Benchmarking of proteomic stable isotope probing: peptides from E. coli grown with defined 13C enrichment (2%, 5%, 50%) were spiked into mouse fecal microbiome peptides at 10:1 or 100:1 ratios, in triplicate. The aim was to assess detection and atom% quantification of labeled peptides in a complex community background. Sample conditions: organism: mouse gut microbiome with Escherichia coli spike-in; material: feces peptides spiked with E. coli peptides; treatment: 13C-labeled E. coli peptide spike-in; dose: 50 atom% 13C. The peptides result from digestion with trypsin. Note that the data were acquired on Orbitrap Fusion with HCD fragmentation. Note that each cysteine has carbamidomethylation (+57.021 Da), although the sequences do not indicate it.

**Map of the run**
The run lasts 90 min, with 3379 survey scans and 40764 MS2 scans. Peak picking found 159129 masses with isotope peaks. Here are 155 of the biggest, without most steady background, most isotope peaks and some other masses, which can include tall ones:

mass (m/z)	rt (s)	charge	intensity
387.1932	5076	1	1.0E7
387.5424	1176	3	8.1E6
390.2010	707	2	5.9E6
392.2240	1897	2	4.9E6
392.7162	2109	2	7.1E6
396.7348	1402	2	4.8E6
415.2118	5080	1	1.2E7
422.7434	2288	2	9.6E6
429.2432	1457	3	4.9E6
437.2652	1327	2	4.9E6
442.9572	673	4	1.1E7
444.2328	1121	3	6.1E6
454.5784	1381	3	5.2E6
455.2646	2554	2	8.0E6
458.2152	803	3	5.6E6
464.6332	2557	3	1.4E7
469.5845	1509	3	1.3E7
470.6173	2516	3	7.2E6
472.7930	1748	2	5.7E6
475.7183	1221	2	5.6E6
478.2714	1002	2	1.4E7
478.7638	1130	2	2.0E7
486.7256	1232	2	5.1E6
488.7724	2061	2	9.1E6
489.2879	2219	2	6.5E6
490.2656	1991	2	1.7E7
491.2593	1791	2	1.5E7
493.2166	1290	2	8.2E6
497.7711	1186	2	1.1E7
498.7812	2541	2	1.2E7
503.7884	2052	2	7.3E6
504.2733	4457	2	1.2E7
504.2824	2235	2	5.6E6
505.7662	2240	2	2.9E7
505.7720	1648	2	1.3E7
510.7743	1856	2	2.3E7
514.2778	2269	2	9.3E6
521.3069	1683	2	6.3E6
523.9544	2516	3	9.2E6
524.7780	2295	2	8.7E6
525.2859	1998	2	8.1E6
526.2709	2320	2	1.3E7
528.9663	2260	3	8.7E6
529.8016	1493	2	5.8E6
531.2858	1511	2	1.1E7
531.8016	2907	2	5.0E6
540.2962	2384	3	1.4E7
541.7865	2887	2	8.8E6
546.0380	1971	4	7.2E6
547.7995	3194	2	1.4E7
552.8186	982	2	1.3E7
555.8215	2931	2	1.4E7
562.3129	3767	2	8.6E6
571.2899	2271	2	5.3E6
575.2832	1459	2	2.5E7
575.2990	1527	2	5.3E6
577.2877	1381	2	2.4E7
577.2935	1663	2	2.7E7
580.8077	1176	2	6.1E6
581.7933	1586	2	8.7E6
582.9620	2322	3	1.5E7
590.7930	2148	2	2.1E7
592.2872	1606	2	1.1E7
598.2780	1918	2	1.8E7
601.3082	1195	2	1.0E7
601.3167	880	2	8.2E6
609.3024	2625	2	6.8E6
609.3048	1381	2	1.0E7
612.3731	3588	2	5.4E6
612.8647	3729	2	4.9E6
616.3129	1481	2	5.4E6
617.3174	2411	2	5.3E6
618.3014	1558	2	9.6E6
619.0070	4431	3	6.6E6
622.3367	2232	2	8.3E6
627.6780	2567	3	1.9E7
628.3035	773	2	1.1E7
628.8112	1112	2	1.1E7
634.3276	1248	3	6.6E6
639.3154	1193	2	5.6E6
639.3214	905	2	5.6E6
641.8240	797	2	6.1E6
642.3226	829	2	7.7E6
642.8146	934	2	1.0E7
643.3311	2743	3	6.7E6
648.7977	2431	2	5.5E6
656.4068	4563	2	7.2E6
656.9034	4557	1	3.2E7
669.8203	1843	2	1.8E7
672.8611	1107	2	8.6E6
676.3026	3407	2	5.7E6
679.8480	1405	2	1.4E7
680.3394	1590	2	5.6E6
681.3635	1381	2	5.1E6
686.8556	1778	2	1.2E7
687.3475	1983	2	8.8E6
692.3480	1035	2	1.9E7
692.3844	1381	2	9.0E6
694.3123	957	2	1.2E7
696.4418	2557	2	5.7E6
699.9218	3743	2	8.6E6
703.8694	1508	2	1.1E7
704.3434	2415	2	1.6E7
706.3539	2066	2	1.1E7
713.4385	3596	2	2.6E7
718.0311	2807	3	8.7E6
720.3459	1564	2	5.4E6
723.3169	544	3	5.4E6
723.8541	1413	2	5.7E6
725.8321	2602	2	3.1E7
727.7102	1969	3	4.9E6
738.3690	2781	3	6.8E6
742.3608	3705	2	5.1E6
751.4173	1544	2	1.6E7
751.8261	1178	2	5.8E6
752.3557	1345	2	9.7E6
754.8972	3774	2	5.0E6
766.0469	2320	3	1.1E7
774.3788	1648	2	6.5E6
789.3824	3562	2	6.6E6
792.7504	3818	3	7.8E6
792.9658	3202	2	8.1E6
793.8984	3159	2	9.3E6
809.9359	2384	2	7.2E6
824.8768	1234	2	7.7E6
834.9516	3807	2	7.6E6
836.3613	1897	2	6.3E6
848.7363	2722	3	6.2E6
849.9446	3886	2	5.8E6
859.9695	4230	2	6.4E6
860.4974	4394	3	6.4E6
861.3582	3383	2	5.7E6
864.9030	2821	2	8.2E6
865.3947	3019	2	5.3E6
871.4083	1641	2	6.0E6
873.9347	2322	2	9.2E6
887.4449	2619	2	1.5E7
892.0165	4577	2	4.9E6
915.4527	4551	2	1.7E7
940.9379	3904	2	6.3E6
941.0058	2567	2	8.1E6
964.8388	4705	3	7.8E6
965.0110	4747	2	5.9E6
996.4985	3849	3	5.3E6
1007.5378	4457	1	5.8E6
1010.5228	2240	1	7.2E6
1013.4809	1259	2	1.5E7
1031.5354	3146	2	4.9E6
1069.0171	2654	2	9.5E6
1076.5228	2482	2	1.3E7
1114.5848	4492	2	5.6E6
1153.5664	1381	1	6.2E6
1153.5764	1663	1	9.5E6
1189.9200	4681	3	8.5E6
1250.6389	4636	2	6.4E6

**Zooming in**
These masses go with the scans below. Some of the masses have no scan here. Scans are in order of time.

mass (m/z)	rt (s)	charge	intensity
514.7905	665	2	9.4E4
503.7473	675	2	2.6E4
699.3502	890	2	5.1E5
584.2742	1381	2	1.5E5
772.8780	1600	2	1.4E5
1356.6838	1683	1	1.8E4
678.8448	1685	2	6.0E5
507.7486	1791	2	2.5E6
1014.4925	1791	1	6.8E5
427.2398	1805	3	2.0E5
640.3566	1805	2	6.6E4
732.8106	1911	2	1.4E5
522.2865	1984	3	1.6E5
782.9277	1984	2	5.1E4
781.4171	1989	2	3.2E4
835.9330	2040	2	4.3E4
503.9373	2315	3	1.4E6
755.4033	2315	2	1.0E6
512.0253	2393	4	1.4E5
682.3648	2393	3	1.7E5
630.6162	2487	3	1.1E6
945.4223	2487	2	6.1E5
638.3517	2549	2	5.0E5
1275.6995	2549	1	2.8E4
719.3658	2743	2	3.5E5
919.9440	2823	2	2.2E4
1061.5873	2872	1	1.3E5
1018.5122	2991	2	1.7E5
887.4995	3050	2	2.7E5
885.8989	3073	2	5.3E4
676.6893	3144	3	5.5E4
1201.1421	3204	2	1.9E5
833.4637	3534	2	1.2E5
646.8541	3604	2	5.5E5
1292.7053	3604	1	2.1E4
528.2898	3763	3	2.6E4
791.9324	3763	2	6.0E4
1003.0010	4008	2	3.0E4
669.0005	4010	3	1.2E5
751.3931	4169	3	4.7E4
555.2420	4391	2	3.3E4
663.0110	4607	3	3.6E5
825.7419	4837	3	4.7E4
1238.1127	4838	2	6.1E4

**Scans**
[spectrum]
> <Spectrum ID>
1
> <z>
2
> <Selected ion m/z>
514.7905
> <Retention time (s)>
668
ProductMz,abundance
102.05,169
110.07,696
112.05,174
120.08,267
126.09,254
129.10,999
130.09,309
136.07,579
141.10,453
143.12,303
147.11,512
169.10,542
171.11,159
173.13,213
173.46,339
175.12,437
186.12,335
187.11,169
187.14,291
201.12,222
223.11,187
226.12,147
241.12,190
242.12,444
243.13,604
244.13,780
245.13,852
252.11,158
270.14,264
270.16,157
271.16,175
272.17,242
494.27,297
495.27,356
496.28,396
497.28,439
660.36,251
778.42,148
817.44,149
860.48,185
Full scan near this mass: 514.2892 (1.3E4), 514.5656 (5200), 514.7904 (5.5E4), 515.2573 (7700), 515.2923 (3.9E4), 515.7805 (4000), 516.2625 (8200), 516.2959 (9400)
Suggested sequence: PATVAVNAASK
ID confidence: moderate, 65%
Close rivals: another sequence or form [very weak, 35%]
Fragment assignments:
ion	m/z
y_1-18	129.10
y_1-17	130.09
a_2	141.10
y_1	147.11
b_2	169.10
b_3	270.14
y_7	660.36
y_9	860.48

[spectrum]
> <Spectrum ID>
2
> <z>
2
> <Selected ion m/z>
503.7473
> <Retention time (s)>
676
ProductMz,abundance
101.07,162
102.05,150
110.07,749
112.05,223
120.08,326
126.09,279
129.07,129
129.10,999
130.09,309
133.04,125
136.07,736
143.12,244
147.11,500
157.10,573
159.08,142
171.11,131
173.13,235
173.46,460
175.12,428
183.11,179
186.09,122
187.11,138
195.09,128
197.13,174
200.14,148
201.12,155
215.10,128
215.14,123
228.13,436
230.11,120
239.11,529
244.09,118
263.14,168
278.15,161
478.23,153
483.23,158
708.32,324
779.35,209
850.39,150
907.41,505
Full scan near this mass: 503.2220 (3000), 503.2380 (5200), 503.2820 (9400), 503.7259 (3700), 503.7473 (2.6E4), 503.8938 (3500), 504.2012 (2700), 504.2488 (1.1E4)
Suggested sequence: VGAATEAEMK
ID confidence: moderate, 75%
Close rivals: another sequence or form [very weak, 25%]
Fragment assignments:
ion	m/z
Imm-E	102.05
a_2	129.10
y_1-17	130.09
y_1	147.11
b_2	157.10
a_3	200.14
b_3	228.13
y_2	278.15
y_4	478.23
y_6	708.32
y_7	779.35
y_8	850.39
y_9	907.41

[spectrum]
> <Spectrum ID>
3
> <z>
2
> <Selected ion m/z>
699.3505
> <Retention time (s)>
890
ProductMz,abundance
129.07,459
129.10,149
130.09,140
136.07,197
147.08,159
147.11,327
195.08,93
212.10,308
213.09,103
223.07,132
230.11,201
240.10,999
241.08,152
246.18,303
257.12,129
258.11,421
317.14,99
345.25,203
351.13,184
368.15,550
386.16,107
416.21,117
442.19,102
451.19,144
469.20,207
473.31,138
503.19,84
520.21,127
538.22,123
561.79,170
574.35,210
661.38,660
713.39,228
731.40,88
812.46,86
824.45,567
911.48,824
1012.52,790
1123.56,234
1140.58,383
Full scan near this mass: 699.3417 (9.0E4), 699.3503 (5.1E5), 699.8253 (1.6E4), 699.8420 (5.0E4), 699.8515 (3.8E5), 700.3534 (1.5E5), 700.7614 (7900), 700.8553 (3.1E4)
Suggested sequence: EQQTSYSTQVVK
ID confidence: very strong, 99%
Close rivals: nothing close
Fragment assignments:
ion	m/z
y_1-18	129.10
y_1-17	130.09
Imm-Y	136.07
y_1	147.11
a_2	230.11
b_2-18	240.10
b_2-17	241.08
y_2	246.18
QQ internal	257.12
b_2	258.11
QTS internal	317.14
y_3	345.25
b_3-18	368.15
b_3	386.16
STQV internal	416.21
b_4-18	469.20
y_4	473.31
y_10-18^2	561.79
y_5	574.35
y_6	661.38
y_7	824.45
y_8	911.48
y_9	1012.52
y_10-17	1123.56
y_10	1140.58

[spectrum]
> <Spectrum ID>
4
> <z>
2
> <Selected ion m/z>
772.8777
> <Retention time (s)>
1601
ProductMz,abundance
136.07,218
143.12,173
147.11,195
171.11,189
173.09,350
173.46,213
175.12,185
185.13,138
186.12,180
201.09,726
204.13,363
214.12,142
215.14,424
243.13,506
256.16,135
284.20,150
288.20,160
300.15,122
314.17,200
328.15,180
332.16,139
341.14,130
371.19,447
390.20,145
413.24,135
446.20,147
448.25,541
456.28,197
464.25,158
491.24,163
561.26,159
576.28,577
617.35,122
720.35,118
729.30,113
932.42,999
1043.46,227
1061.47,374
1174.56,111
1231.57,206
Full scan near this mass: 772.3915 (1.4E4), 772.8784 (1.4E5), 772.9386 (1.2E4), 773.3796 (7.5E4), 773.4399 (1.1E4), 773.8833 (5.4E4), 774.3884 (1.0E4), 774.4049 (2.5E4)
Suggested sequence: AELGIEPDQTTADGK
ID confidence: very strong, 99%
Close rivals: nothing close
Fragment assignments:
ion	m/z
LG-28 internal	143.12
y_1	147.11
LG internal	171.11
a_2	173.09
y_2-18	186.12
b_2	201.09
y_2	204.13
EL-28 internal	215.14
EL internal	243.13
LGI internal	284.20
ELG internal	300.15
b_3	314.17
PDQ internal	341.14
b_4	371.19
y_4	390.20
ELGI internal	413.24
y_5	491.24
y_7	720.35
y_9	932.42
y_10-18	1043.46
y_10	1061.47
y_11	1174.56
y_12	1231.57

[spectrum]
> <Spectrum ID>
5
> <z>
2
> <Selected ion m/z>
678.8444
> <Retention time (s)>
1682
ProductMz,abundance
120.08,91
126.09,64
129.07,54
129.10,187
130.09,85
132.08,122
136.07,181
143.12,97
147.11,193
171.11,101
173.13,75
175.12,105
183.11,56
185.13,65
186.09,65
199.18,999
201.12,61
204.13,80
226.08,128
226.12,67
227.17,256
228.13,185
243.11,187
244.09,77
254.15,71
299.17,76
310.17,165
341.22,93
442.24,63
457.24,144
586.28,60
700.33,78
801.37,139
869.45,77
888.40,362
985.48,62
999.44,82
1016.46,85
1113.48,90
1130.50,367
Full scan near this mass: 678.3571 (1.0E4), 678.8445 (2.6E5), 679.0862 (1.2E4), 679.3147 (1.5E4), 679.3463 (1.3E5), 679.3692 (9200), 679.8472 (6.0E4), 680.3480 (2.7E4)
Suggested sequence: LINQSTNEFYK
ID confidence: very strong, 99%
Close rivals: nothing close
Fragment assignments:
ion	m/z
Imm-F	120.08
y_1-18	129.10
y_1-17	130.09
Imm-Y	136.07
y_1	147.11
a_2	199.18
NE-18 internal	226.08
b_2	227.17
IN internal	228.13
NQ internal	243.11
NE internal	244.09
y_2	310.17
b_3	341.22
y_3	457.24
y_4	586.28
y_5	700.33
y_6	801.37
y_7	888.40
y_8-17	999.44
y_8	1016.46
y_9-17	1113.48
y_9	1130.50

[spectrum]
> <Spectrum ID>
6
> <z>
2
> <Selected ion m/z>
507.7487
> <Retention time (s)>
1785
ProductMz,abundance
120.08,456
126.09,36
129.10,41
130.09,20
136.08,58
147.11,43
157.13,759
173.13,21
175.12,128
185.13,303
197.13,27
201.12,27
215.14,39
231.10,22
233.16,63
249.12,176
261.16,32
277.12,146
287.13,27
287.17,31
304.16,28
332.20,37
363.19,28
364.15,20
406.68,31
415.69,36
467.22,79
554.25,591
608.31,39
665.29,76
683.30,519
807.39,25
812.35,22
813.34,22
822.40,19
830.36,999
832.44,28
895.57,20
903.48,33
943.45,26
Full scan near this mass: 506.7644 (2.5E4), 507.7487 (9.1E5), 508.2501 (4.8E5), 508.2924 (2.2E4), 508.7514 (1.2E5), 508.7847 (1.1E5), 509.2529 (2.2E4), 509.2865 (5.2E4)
Suggested sequence: ALFESYER
ID confidence: very strong, 99%
Close rivals: nothing close
Fragment assignments:
ion	m/z
Imm-F	120.08
Imm-Y	136.08
a_2	157.13
y_1	175.12
b_2	185.13
LF-28 internal	233.16
FE-28 internal	249.12
LF internal	261.16
FE internal	277.12
y_2-17	287.13
y_2	304.16
b_3	332.20
FES internal	364.15
y_6-18^2	406.68
y_6^2	415.69
y_3	467.22
y_4	554.25
y_5-18	665.29
y_5	683.30
y_6-18	812.35
y_6-17	813.34
y_6	830.36
y_7	943.45

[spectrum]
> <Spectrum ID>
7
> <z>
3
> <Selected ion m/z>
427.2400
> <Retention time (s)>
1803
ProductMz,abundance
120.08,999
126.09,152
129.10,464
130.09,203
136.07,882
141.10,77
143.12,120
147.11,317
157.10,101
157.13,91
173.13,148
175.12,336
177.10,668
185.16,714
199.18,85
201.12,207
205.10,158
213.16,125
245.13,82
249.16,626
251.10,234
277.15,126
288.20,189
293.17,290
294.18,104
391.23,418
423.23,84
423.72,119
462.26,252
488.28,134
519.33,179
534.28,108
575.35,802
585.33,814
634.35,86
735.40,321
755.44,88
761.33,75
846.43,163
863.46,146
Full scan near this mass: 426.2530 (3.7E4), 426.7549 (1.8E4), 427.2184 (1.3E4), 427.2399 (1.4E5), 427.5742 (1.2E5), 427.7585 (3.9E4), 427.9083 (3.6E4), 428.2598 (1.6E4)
Suggested sequence: IVGFQTDKPFK
ID confidence: very strong, 99%
Close rivals: nothing close
Fragment assignments:
ion	m/z
Imm-F	120.08
y_1-18	129.10
y_1-17	130.09
y_1	147.11
a_2	185.16
b_2	213.16
y_2-17	277.15
y_2	294.18
y_3	391.23
y_7-18^2	423.23
y_7-17^2	423.72
y_4	519.33
y_9^2	534.28
y_5	634.35
y_6	735.40
y_7-17	846.43
y_7	863.46

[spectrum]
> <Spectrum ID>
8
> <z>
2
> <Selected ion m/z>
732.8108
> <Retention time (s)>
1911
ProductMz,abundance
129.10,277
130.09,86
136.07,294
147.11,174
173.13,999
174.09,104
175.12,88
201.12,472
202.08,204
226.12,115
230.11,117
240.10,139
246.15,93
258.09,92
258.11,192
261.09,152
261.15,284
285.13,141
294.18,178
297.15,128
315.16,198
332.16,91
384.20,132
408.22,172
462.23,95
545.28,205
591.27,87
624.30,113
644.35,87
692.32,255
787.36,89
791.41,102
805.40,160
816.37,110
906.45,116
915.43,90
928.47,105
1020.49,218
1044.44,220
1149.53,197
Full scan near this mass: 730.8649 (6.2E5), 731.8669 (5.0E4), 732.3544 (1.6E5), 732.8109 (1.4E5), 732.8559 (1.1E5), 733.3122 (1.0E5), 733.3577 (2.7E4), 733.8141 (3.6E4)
Suggested sequence: QEYPCYGTGDFK
ID confidence: very strong, 99%
Close rivals: nothing close
Fragment assignments:
ion	m/z
y_1-18	129.10
y_1-17	130.09
Imm-Y	136.07
y_1	147.11
a_2	230.11
b_2-18	240.10
b_2	258.11
y_2	294.18
y_6	624.30
y_7	787.36
y_9	1044.44

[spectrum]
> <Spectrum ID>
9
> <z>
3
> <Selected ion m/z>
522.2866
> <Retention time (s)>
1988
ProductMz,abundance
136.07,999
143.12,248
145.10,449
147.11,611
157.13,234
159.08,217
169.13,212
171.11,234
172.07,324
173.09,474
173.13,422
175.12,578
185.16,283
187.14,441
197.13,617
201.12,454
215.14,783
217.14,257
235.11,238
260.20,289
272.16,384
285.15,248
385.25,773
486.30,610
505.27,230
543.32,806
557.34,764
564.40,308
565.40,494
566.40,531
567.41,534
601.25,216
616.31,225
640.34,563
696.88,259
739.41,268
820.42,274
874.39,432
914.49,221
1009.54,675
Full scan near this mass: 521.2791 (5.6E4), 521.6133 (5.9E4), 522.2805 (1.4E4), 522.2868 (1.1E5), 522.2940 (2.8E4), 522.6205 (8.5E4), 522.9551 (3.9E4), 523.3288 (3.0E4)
Suggested sequence: EIYNKDELATPLR with an M+3 precursor
ID confidence: strong, 85%
Close rivals: another sequence or form [very weak, 15%]
Fragment assignments:
ion	m/z
Imm-Y	136.07
y_1	175.12
a_2	215.14
y_3	385.25
y_4	486.30
y_5	557.34
b_7-18	874.39
y_8	914.49

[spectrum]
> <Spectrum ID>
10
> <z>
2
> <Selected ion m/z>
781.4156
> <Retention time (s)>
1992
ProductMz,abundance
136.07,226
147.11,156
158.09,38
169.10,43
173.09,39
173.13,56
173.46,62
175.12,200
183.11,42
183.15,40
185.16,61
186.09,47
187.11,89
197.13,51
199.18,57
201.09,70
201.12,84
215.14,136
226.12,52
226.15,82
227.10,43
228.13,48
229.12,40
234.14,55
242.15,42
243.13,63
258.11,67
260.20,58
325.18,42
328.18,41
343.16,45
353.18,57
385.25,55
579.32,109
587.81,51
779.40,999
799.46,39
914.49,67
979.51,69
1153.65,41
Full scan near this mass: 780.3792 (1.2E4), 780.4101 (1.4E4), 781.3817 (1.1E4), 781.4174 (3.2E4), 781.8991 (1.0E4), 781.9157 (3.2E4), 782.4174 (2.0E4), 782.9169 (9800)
Suggested sequence: EIYNKDELATPLR
ID confidence: moderate, 80%
Close rivals: another sequence or form [very weak, 20%]
Fragment assignments:
ion	m/z
Imm-Y	136.07
y_1-17	158.09
y_1	175.12
a_2	215.14
b_2	243.13
y_3	385.25
y_7	799.46
y_8	914.49

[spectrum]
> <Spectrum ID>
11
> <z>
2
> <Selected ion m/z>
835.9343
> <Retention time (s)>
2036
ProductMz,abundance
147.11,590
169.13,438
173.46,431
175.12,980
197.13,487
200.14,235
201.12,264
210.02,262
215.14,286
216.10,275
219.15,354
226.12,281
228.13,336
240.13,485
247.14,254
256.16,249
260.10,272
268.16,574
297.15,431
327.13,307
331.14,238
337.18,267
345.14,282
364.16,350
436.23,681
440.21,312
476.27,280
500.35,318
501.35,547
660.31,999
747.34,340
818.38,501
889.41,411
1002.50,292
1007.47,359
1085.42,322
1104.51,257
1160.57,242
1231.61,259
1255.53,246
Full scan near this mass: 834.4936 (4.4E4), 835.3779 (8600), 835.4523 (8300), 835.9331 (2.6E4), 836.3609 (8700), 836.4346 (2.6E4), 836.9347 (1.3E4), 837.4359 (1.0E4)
Suggested sequence: not identified

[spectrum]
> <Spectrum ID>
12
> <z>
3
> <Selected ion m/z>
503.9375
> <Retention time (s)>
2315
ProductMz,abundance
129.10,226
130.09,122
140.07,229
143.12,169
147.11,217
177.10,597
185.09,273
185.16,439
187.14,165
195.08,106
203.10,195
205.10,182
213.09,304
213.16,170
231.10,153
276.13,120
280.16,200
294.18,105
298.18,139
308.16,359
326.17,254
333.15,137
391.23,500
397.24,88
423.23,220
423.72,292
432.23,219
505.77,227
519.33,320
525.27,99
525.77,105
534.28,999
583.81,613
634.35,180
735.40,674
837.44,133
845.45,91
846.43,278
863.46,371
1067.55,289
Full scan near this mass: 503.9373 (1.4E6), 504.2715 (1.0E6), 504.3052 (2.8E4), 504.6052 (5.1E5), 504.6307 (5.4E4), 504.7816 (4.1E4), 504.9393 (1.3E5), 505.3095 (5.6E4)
Against scan 7, the neutral mass is about 230.09 Da heavier. The peaks in common include scan 7's y_1, y_2, y_3, y_4, y_5, y_6, y_7 and y_9^2.
Suggested sequence: ETIVGFQTDKPFK
ID confidence: very strong, 99%
Close rivals: nothing close
Fragment assignments:
ion	m/z
y_1-18	129.10
y_1-17	130.09
y_1	147.11
GF-28 internal	177.10
IV-28 internal	185.16
a_2	203.10
GF internal	205.10
b_2-18	213.09
IV internal	213.16
b_2	231.10
FQ internal	276.13
y_2	294.18
b_3-18	326.17
GFQ internal	333.15
y_3	391.23
y_7-18^2	423.23
y_7-17^2	423.72
y_7^2	432.23
y_8^2	505.77
y_4	519.33
y_9-18^2	525.27
y_9-17^2	525.77
y_9^2	534.28
y_10^2	583.81
y_5	634.35
y_6	735.40
y_7-18	845.45
y_7-17	846.43
y_7	863.46
y_9	1067.55

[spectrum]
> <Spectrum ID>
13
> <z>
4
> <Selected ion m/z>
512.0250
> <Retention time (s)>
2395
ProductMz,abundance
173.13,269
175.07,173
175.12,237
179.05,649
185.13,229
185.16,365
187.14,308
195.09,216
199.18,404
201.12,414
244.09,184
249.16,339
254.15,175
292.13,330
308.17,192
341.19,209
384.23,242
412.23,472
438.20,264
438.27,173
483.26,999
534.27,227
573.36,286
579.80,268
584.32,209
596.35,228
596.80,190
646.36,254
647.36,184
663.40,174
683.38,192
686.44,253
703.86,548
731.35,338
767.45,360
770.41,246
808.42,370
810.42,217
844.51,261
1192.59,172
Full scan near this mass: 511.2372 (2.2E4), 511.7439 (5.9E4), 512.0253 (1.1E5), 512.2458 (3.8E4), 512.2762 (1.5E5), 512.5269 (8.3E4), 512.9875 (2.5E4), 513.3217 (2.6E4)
Suggested sequence: QAVENDVHILGVSSLAAGHK
ID confidence: strong, 90%
Close rivals: nothing close
Fragment assignments:
ion	m/z
y_3	341.19
y_4	412.23
b_8-18^2	438.20
y_5	483.26
b_11-18^2	579.80
y_6	596.35
y_7	683.38
y_8	770.41
b_16-18^2	808.42

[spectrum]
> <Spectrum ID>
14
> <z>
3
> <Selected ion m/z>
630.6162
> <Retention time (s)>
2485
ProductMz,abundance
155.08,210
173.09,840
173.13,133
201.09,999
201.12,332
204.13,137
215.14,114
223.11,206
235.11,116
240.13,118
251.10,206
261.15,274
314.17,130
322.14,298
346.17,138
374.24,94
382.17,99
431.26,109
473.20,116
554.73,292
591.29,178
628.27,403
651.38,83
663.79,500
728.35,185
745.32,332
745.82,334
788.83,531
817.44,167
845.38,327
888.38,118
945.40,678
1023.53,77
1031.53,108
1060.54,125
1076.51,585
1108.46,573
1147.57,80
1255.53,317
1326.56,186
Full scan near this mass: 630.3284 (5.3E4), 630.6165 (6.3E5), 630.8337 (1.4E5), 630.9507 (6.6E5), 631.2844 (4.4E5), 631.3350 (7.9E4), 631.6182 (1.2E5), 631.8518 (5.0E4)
Suggested sequence: AELSYAFYGCHCGLGGK
ID confidence: very strong, 99%
Close rivals: nothing close
Fragment assignments:
ion	m/z
a_2	173.09
LS-28 internal	173.13
b_2	201.09
LS internal	201.12
y_2	204.13
SY-28 internal	223.11
YA internal	235.11
SY internal	251.10
y_3	261.15
b_3	314.17
SYA internal	322.14
y_4	374.24
YAF internal	382.17
y_5	431.26
y_9^2	473.20
y_10^2	554.73
y_6	591.29
y_11^2	628.27
y_12^2	663.79
y_7	728.35
y_13^2	745.32
y_13^2 M+1	745.82
y_14^2	788.83
y_15^2	845.38
y_8	888.38
y_9	945.40
y_10	1108.46
y_11	1255.53
y_12	1326.56

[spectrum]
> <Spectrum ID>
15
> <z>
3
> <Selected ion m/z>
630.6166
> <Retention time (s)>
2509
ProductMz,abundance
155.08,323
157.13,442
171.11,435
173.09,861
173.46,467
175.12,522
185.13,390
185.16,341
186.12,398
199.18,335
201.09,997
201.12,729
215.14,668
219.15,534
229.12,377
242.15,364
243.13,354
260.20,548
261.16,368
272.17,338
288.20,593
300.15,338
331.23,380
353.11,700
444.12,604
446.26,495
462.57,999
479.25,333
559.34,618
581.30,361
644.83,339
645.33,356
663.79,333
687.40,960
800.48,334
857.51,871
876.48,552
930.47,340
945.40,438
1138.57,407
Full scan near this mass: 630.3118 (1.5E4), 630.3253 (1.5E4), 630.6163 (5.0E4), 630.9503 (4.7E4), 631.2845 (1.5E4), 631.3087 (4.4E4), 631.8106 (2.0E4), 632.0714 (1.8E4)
Same precursor as scan 14 and at about the same time. The peaks in common include that scan's b_2, y_3, y_9 and y_12^2.
Suggested sequence: AELSYAFYGCHCGLGGK
ID confidence: strong, 90%
Close rivals: nothing close
Fragment assignments:
ion	m/z
a_2	173.09
y_2-18	186.12
b_2	201.09
y_3	261.16
y_12^2	663.79
y_9	945.40

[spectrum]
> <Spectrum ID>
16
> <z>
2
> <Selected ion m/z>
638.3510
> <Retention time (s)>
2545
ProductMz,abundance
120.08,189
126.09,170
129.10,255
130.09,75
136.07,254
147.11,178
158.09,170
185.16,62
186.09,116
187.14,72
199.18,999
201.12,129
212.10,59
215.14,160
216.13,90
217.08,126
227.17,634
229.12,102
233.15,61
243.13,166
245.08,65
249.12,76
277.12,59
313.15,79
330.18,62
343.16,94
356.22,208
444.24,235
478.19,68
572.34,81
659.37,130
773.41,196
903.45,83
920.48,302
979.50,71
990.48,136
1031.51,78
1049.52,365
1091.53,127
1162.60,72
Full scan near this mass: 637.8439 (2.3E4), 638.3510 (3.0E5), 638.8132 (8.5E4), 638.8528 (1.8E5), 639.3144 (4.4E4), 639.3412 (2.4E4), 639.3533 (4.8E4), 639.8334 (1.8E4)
Suggested sequence: ILEFNSKPNTL
ID confidence: very strong, 99%
Close rivals: nothing close
Fragment assignments:
ion	m/z
Imm-F	120.08
a_2	199.18
PN internal	212.10
y_2-18	215.14
SK internal	216.13
b_2	227.17
y_2	233.15
LE internal	243.13
EF-28 internal	249.12
EF internal	277.12
PNT internal	313.15
NSK internal	330.18
b_3	356.22
y_4	444.24
EFNS internal	478.19
y_5	572.34
y_6	659.37
y_7	773.41
y_8-17	903.45
y_8	920.48
y_9-18	1031.51
y_9	1049.52
y_10	1162.60

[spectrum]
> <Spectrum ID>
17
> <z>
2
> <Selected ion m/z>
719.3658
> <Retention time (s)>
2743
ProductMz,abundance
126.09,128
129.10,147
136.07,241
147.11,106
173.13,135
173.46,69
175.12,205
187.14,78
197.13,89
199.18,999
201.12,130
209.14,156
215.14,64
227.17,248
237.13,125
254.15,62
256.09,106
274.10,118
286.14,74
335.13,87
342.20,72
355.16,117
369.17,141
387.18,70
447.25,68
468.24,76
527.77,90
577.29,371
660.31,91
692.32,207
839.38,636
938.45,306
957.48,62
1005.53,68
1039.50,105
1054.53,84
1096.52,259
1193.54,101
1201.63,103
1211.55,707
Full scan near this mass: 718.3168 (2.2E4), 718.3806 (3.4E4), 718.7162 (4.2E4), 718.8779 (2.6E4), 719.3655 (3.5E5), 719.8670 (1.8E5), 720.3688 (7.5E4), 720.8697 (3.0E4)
Suggested sequence: LIDGTVFDSSVER
ID confidence: very strong, 99%
Close rivals: nothing close
Fragment assignments:
ion	m/z
TV-28 internal	173.13
y_1	175.12
a_2	199.18
TV internal	201.12
b_2	227.17
DGT-18 internal	256.09
DGT internal	274.10
IDG internal	286.14
b_3	342.20
IDGT internal	387.18
y_5	577.29
y_6	692.32
y_7	839.38
y_8	938.45
y_9	1039.50
y_10	1096.52
y_11-18	1193.54
y_11	1211.55

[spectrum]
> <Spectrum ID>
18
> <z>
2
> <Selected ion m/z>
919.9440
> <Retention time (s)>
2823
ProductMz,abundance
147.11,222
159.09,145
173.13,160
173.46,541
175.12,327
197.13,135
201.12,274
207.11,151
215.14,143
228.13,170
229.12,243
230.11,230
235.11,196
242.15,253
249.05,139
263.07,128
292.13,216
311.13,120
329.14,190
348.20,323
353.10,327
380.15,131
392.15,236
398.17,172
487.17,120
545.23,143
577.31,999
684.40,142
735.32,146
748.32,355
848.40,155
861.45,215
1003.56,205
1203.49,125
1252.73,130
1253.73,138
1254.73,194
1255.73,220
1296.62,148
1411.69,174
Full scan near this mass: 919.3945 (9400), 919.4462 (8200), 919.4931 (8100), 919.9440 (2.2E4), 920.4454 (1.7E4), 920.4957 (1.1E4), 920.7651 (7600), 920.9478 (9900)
Suggested sequence: YAGLDGTEIAISESQER
ID confidence: weak, 45%
Close rivals: YAGLDGTELAISESQER [weak, 45%]
I/L variants: identical fragment masses.
Fragment assignments under the best match:
ion	m/z
y_1	175.12
a_2	207.11
b_2	235.11
b_3	292.13
y_6	735.32
y_7	848.40

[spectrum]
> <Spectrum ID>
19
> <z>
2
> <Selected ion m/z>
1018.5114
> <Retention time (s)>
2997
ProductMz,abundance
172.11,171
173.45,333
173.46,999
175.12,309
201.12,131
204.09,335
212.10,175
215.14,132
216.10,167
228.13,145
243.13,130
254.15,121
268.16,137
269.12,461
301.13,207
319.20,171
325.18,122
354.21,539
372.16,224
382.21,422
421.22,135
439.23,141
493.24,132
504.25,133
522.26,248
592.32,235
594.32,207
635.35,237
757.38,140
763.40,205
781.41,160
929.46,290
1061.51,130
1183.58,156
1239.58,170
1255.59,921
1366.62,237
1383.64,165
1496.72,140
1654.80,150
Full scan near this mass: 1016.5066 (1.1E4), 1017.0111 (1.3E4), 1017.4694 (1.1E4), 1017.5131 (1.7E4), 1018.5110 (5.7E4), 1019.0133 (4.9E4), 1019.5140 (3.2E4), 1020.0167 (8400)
Suggested sequence: GGPGLGTIQPSQADYFQATK
ID confidence: very strong, 99%
Close rivals: nothing close
Fragment assignments:
ion	m/z
b_3	212.10
TI internal	215.14
SQ internal	216.10
GLG internal	228.13
PGL internal	268.16
b_4	269.12
y_3	319.20
GPGL internal	325.18
a_5	354.21
b_5	382.21
b_6-18	421.22
b_6	439.23
b_7-18	522.26
y_5	594.32
b_8-18	635.35
y_6	757.38
b_9-18	763.40
b_9	781.41
y_11	1255.59
y_12-17	1366.62
y_12	1383.64
y_13	1496.72
y_15	1654.80

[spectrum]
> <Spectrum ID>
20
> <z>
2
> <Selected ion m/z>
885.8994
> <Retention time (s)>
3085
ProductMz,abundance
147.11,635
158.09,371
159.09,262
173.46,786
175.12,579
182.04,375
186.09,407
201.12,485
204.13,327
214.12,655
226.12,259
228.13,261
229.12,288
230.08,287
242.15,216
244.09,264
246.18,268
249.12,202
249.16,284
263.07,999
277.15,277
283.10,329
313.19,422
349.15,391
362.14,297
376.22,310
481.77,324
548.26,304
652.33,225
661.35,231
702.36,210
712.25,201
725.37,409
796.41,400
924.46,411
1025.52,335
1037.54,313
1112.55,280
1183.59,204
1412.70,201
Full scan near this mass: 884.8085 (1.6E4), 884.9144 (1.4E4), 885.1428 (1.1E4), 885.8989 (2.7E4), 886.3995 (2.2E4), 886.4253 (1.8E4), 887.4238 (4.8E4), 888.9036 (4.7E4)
Suggested sequence: NDDDTYCLIITGAGDK
ID confidence: strong, 90%
Close rivals: nothing close
Fragment assignments:
ion	m/z
y_1	147.11
b_2	230.08
y_6	548.26
y_7	661.35

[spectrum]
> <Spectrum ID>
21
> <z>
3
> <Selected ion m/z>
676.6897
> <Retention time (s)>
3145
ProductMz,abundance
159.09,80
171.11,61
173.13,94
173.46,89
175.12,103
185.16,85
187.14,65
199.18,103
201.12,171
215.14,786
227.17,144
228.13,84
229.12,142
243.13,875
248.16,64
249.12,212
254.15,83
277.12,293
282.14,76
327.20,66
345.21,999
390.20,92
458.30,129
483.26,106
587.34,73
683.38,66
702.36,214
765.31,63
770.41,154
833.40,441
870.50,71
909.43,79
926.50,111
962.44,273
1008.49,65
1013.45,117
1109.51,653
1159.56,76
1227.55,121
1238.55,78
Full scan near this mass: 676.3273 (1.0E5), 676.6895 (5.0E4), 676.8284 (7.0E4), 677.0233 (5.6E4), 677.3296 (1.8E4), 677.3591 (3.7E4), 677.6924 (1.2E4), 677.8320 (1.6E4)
Compared with scan 13, the neutral mass is about 17.02 Da lighter. Recurring here: that scan's y_5, y_7 and y_8.
Suggested sequence: [-17.0265]-QAVENDVHILGVSSLAAGHK
ID confidence: strong, 90%
Close rivals: nothing close
Fragment assignments:
ion	m/z
a_3	254.15
b_3	282.14
y_5	483.26
y_7	683.38
y_8	770.41
y_10	926.50
b_11	1159.56

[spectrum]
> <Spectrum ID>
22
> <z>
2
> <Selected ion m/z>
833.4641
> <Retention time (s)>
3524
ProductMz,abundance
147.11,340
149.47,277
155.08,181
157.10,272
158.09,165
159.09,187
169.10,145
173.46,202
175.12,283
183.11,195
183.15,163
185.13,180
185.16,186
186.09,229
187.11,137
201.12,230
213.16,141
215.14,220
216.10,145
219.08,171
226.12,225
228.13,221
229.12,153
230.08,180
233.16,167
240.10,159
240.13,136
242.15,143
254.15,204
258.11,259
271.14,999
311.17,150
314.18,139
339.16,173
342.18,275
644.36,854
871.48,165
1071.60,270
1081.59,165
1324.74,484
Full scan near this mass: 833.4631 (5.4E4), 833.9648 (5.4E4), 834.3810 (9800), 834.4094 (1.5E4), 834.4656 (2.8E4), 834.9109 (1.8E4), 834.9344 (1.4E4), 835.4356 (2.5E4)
Suggested sequence: GVNAPGVSINLPGITEK
ID confidence: strong, 90%
Close rivals: nothing close
Fragment assignments:
ion	m/z
y_1	147.11
b_2	157.10
APG internal	226.12
PGV internal	254.15
b_3	271.14
a_4	314.18
b_4	342.18
y_6	644.36
y_8	871.48
y_10	1071.60
y_13	1324.74

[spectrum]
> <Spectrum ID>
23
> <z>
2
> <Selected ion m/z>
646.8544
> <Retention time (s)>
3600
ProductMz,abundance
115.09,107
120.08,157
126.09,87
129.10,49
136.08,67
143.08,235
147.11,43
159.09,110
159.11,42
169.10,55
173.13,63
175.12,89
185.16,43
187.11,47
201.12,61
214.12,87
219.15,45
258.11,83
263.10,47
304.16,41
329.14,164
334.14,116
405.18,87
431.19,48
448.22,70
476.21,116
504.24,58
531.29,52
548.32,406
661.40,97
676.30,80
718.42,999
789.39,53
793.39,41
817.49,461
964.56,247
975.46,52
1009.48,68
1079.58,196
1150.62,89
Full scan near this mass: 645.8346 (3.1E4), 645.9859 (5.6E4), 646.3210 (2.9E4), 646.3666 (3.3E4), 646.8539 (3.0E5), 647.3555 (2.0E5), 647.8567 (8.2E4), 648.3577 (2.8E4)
Suggested sequence: AAADFVGLPLYR
ID confidence: very strong, 99%
Close rivals: nothing close
Fragment assignments:
ion	m/z
a_2	115.09
Imm-F	120.08
Imm-Y	136.08
b_2	143.08
y_1	175.12
b_3	214.12
AAD internal	258.11
DF internal	263.10
FVG internal	304.16
b_4	329.14
ADF internal	334.14
AADF internal	405.18
a_5	448.22
b_5	476.21
y_4-17	531.29
y_4	548.32
y_5	661.40
y_6	718.42
y_7	817.49
y_8	964.56
y_9	1079.58
y_10	1150.62

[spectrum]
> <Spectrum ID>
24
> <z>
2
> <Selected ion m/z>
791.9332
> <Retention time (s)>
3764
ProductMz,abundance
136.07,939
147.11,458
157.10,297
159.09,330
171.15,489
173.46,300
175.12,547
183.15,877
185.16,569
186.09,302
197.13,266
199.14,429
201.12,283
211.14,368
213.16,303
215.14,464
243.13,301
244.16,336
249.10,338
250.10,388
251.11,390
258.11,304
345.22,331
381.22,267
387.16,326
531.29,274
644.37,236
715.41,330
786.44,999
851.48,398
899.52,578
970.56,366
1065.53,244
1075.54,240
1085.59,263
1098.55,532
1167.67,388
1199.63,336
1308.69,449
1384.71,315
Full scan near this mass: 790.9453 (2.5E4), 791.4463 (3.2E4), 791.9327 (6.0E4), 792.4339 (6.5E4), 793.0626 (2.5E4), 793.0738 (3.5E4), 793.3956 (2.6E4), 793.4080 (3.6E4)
Suggested sequence: VVGQNDAIAAIADAVR
ID confidence: very strong, 99%
Close rivals: nothing close
Fragment assignments:
ion	m/z
a_2	171.15
y_1	175.12
b_2	199.14
ADA internal	258.11
y_3	345.22
y_5	531.29
y_6	644.37
y_7	715.41
y_8	786.44
y_9	899.52
y_10	970.56
y_11	1085.59
y_12	1199.63
y_14	1384.71

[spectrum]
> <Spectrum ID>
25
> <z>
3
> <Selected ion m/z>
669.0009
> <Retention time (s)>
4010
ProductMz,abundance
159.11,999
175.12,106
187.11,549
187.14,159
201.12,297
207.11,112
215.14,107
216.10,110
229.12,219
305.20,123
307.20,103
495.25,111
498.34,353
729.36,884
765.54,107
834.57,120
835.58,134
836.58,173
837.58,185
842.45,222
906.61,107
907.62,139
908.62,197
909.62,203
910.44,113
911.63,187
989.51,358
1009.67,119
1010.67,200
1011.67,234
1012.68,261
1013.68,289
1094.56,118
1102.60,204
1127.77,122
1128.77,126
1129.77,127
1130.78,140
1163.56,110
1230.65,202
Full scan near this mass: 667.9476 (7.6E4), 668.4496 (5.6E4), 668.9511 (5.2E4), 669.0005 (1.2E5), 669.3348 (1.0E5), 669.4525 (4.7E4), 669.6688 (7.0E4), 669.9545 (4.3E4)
Suggested sequence: SVVDMNEGALFLPHFNSK
ID confidence: strong, 90%
Close rivals: nothing close
Fragment assignments:
ion	m/z
a_2	159.11
b_2	187.11
y_4	495.25
y_6	729.36
y_7	842.45
y_8	989.51
y_9	1102.60
y_11	1230.65

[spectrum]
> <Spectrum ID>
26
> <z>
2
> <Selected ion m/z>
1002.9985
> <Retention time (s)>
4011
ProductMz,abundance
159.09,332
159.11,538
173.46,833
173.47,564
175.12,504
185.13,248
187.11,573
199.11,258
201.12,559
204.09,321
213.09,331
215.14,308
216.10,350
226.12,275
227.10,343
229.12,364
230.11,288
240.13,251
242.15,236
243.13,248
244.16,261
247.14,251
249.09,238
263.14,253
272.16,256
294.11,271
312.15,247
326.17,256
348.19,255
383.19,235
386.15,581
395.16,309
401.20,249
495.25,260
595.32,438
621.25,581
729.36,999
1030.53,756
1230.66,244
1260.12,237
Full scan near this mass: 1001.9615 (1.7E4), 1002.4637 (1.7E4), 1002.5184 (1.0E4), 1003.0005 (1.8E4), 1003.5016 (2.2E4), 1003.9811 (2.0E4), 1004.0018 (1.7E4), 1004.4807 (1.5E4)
Same neutral mass as scan 25, at another charge and at about the same time. Recurring here: scan 25's b_2, y_4, y_6 and y_11.
Suggested sequence: SVVDMNEGALFLPHFNSK
ID confidence: strong, 90%
Close rivals: nothing close
Fragment assignments:
ion	m/z
a_2	159.11
b_2	187.11
GAL internal	242.15
y_3	348.19
b_4-18	383.19
b_4	401.20
y_4	495.25
y_6	729.36
y_11	1230.66

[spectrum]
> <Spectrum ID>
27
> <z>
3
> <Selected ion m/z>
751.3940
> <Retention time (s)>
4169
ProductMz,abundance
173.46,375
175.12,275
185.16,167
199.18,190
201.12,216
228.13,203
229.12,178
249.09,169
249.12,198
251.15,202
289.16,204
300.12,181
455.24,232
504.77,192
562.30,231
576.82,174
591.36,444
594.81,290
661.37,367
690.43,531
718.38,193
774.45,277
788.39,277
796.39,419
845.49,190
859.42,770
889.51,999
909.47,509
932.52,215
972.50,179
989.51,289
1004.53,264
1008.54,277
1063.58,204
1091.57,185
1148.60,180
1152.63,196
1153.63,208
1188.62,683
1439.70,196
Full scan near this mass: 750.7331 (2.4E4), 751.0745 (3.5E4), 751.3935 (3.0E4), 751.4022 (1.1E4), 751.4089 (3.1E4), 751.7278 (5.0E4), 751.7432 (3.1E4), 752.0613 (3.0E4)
Suggested sequence: RPEVDAQLVANSIAEQLENR
ID confidence: strong, 90%
Close rivals: nothing close
Fragment assignments:
ion	m/z
y_1	175.12
y_2	289.16
b_8^2	455.24
b_9^2	504.77
y_6	788.39
b_7	796.39
y_7	859.42
b_8	909.47
y_8	972.50
b_9	1008.54

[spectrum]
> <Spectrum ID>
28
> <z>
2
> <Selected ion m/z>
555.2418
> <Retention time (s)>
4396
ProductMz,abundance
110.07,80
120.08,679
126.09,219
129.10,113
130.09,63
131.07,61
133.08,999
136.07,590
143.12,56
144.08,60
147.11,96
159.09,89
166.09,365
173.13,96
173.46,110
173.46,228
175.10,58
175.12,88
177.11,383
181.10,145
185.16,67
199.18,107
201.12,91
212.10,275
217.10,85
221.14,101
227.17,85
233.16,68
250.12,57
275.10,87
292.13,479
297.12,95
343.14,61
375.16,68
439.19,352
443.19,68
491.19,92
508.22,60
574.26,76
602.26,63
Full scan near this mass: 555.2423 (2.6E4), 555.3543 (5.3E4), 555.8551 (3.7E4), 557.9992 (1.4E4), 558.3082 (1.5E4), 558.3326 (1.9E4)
Suggested sequence: YQFYPNMF
ID confidence: very strong, 99%
Close rivals: nothing close
Fragment assignments:
ion	m/z
Imm-F	120.08
Imm-Y	136.07
y_1	166.09
PN internal	212.10
b_2-17	275.10
b_2	292.13
y_2	297.12
PNM internal	343.14
YPN internal	375.16
b_3	439.19
y_4-17	491.19
y_4	508.22
a_4	574.26
b_4	602.26

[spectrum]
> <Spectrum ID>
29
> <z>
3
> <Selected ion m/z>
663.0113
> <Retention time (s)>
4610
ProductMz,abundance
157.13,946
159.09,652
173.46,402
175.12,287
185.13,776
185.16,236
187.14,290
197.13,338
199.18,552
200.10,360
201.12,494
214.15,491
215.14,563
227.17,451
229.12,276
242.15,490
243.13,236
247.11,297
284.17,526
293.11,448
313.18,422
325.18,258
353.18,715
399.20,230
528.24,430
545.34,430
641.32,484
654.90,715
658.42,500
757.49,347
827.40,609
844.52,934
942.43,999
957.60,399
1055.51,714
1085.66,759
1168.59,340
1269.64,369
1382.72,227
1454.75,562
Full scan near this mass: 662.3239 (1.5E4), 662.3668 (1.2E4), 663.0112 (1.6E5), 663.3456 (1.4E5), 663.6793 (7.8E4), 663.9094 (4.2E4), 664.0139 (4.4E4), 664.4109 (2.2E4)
Suggested sequence: LAQYELTLLDWVD[+14.0157]EHK
ID confidence: weak, 55%
Close rivals: LAQYELTLLDWVDE[+14.0157]HK [very weak, 20%]; another sequence or form [very weak, 25%]
These differ only in where the modification sits.
Fragment assignments under the best match:
ion	m/z
a_2	157.13
Imm-W	159.09
b_2	185.13
y_2	284.17
b_3	313.18
y_5	641.32
y_6	827.40
y_7	942.43
y_8	1055.51
y_9	1168.59
y_10	1269.64
y_11	1382.72

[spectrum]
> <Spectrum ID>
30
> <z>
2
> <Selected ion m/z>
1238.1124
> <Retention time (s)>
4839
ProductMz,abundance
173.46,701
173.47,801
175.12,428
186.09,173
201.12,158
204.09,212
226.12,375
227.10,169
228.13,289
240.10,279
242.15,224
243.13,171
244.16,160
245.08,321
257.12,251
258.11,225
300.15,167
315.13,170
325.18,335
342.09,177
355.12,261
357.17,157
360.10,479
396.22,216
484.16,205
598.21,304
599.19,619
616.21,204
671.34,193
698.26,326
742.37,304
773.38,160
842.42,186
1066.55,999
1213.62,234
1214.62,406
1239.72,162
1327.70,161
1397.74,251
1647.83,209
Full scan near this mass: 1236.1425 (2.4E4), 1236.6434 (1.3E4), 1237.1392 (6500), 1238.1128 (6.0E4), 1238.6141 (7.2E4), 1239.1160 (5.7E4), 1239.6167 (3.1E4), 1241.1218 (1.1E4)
Suggested sequence: QQDEDVLSYALFPQVATEFFK
ID confidence: strong, 90%
Close rivals: nothing close
Fragment assignments:
ion	m/z
b_2-17	240.10
b_2	257.12
PQV internal	325.18
DED-18 internal	342.09
b_3-17	355.12
DED internal	360.10
PQVA internal	396.22
b_4-17	484.16
b_5-18	598.21
b_5-17	599.19
b_5	616.21
y_5	671.34
b_6-17	698.26
y_6	742.37
y_9	1066.55
y_10	1213.62
y_12	1397.74
y_14	1647.83

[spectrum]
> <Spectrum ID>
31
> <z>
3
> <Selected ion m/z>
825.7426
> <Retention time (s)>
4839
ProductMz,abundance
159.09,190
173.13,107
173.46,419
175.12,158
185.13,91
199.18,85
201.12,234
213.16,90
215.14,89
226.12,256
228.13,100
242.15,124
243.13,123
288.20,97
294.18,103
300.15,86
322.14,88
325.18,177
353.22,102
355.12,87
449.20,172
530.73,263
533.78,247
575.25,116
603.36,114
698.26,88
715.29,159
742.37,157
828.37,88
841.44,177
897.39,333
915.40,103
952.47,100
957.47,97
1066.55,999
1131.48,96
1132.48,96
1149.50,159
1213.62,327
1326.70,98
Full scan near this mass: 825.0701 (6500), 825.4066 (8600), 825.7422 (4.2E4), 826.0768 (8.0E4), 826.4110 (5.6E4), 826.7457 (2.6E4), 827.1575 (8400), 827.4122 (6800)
Same neutral mass as scan 30, in a different charge state and at about the same time. The peaks in common include that scan's y_6, y_9 and y_10.
Suggested sequence: QQDEDVLSYALFPQVATEFFK
ID confidence: strong, 90%
Close rivals: nothing close
Fragment assignments:
ion	m/z
LS-28 internal	173.13
AL internal	185.13
LS internal	201.12
VL internal	213.16
PQ internal	226.12
QV internal	228.13
y_2	294.18
SYA internal	322.14
PQV internal	325.18
b_3-17	355.12
ATEF internal	449.20
y_9^2	533.78
b_6-17	698.26
b_6	715.29
y_6	742.37
b_7	828.37
y_7	841.44
b_8-18	897.39
b_8	915.40
y_8-17	952.47
y_9	1066.55
b_10-18	1131.48
b_10-18 M+1	1132.48
b_10	1149.50
y_10	1213.62
y_11	1326.70

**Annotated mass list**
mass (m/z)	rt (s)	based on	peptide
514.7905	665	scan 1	PATVAVNAASK (uncertain)
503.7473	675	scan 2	VGAATEAEMK (uncertain)
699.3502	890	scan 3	EQQTSYSTQVVK
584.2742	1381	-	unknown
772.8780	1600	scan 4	AELGIEPDQTTADGK
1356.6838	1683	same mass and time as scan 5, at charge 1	LINQSTNEFYK
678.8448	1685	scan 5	LINQSTNEFYK
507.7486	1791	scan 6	ALFESYER
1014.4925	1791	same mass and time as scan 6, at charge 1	ALFESYER
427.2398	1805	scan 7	IVGFQTDKPFK
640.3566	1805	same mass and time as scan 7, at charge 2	IVGFQTDKPFK
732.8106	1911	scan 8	QEYPCYGTGDFK
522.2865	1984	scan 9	EIYNKDELATPLR with an M+3 precursor
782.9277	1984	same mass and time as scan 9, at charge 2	EIYNKDELATPLR with an M+3 precursor
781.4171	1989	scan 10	EIYNKDELATPLR (uncertain)
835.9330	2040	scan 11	unknown
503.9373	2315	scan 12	ETIVGFQTDKPFK
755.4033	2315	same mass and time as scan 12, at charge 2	ETIVGFQTDKPFK
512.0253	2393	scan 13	QAVENDVHILGVSSLAAGHK
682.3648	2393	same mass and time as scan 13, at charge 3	QAVENDVHILGVSSLAAGHK
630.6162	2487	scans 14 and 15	AELSYAFYGCHCGLGGK
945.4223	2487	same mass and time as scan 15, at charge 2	AELSYAFYGCHCGLGGK
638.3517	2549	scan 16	ILEFNSKPNTL
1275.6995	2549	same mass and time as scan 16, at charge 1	ILEFNSKPNTL
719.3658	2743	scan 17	LIDGTVFDSSVER
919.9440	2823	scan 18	YAGLDGTEIAISESQER (I or L uncertain)
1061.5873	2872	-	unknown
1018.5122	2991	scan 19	GGPGLGTIQPSQADYFQATK
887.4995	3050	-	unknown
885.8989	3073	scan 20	NDDDTYCLIITGAGDK
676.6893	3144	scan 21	[-17.0265]-QAVENDVHILGVSSLAAGHK
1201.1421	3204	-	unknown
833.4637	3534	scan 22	GVNAPGVSINLPGITEK
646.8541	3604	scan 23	AAADFVGLPLYR
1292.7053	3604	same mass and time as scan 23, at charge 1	AAADFVGLPLYR
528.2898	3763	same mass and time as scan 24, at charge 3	VVGQNDAIAAIADAVR
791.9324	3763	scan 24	VVGQNDAIAAIADAVR
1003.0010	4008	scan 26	SVVDMNEGALFLPHFNSK
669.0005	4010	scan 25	SVVDMNEGALFLPHFNSK
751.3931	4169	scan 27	RPEVDAQLVANSIAEQLENR
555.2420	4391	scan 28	YQFYPNMF
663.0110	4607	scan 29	LAQYELTLLDWVD[+14.0157]EHK (uncertain)
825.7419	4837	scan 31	QQDEDVLSYALFPQVATEFFK
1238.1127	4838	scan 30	QQDEDVLSYALFPQVATEFFK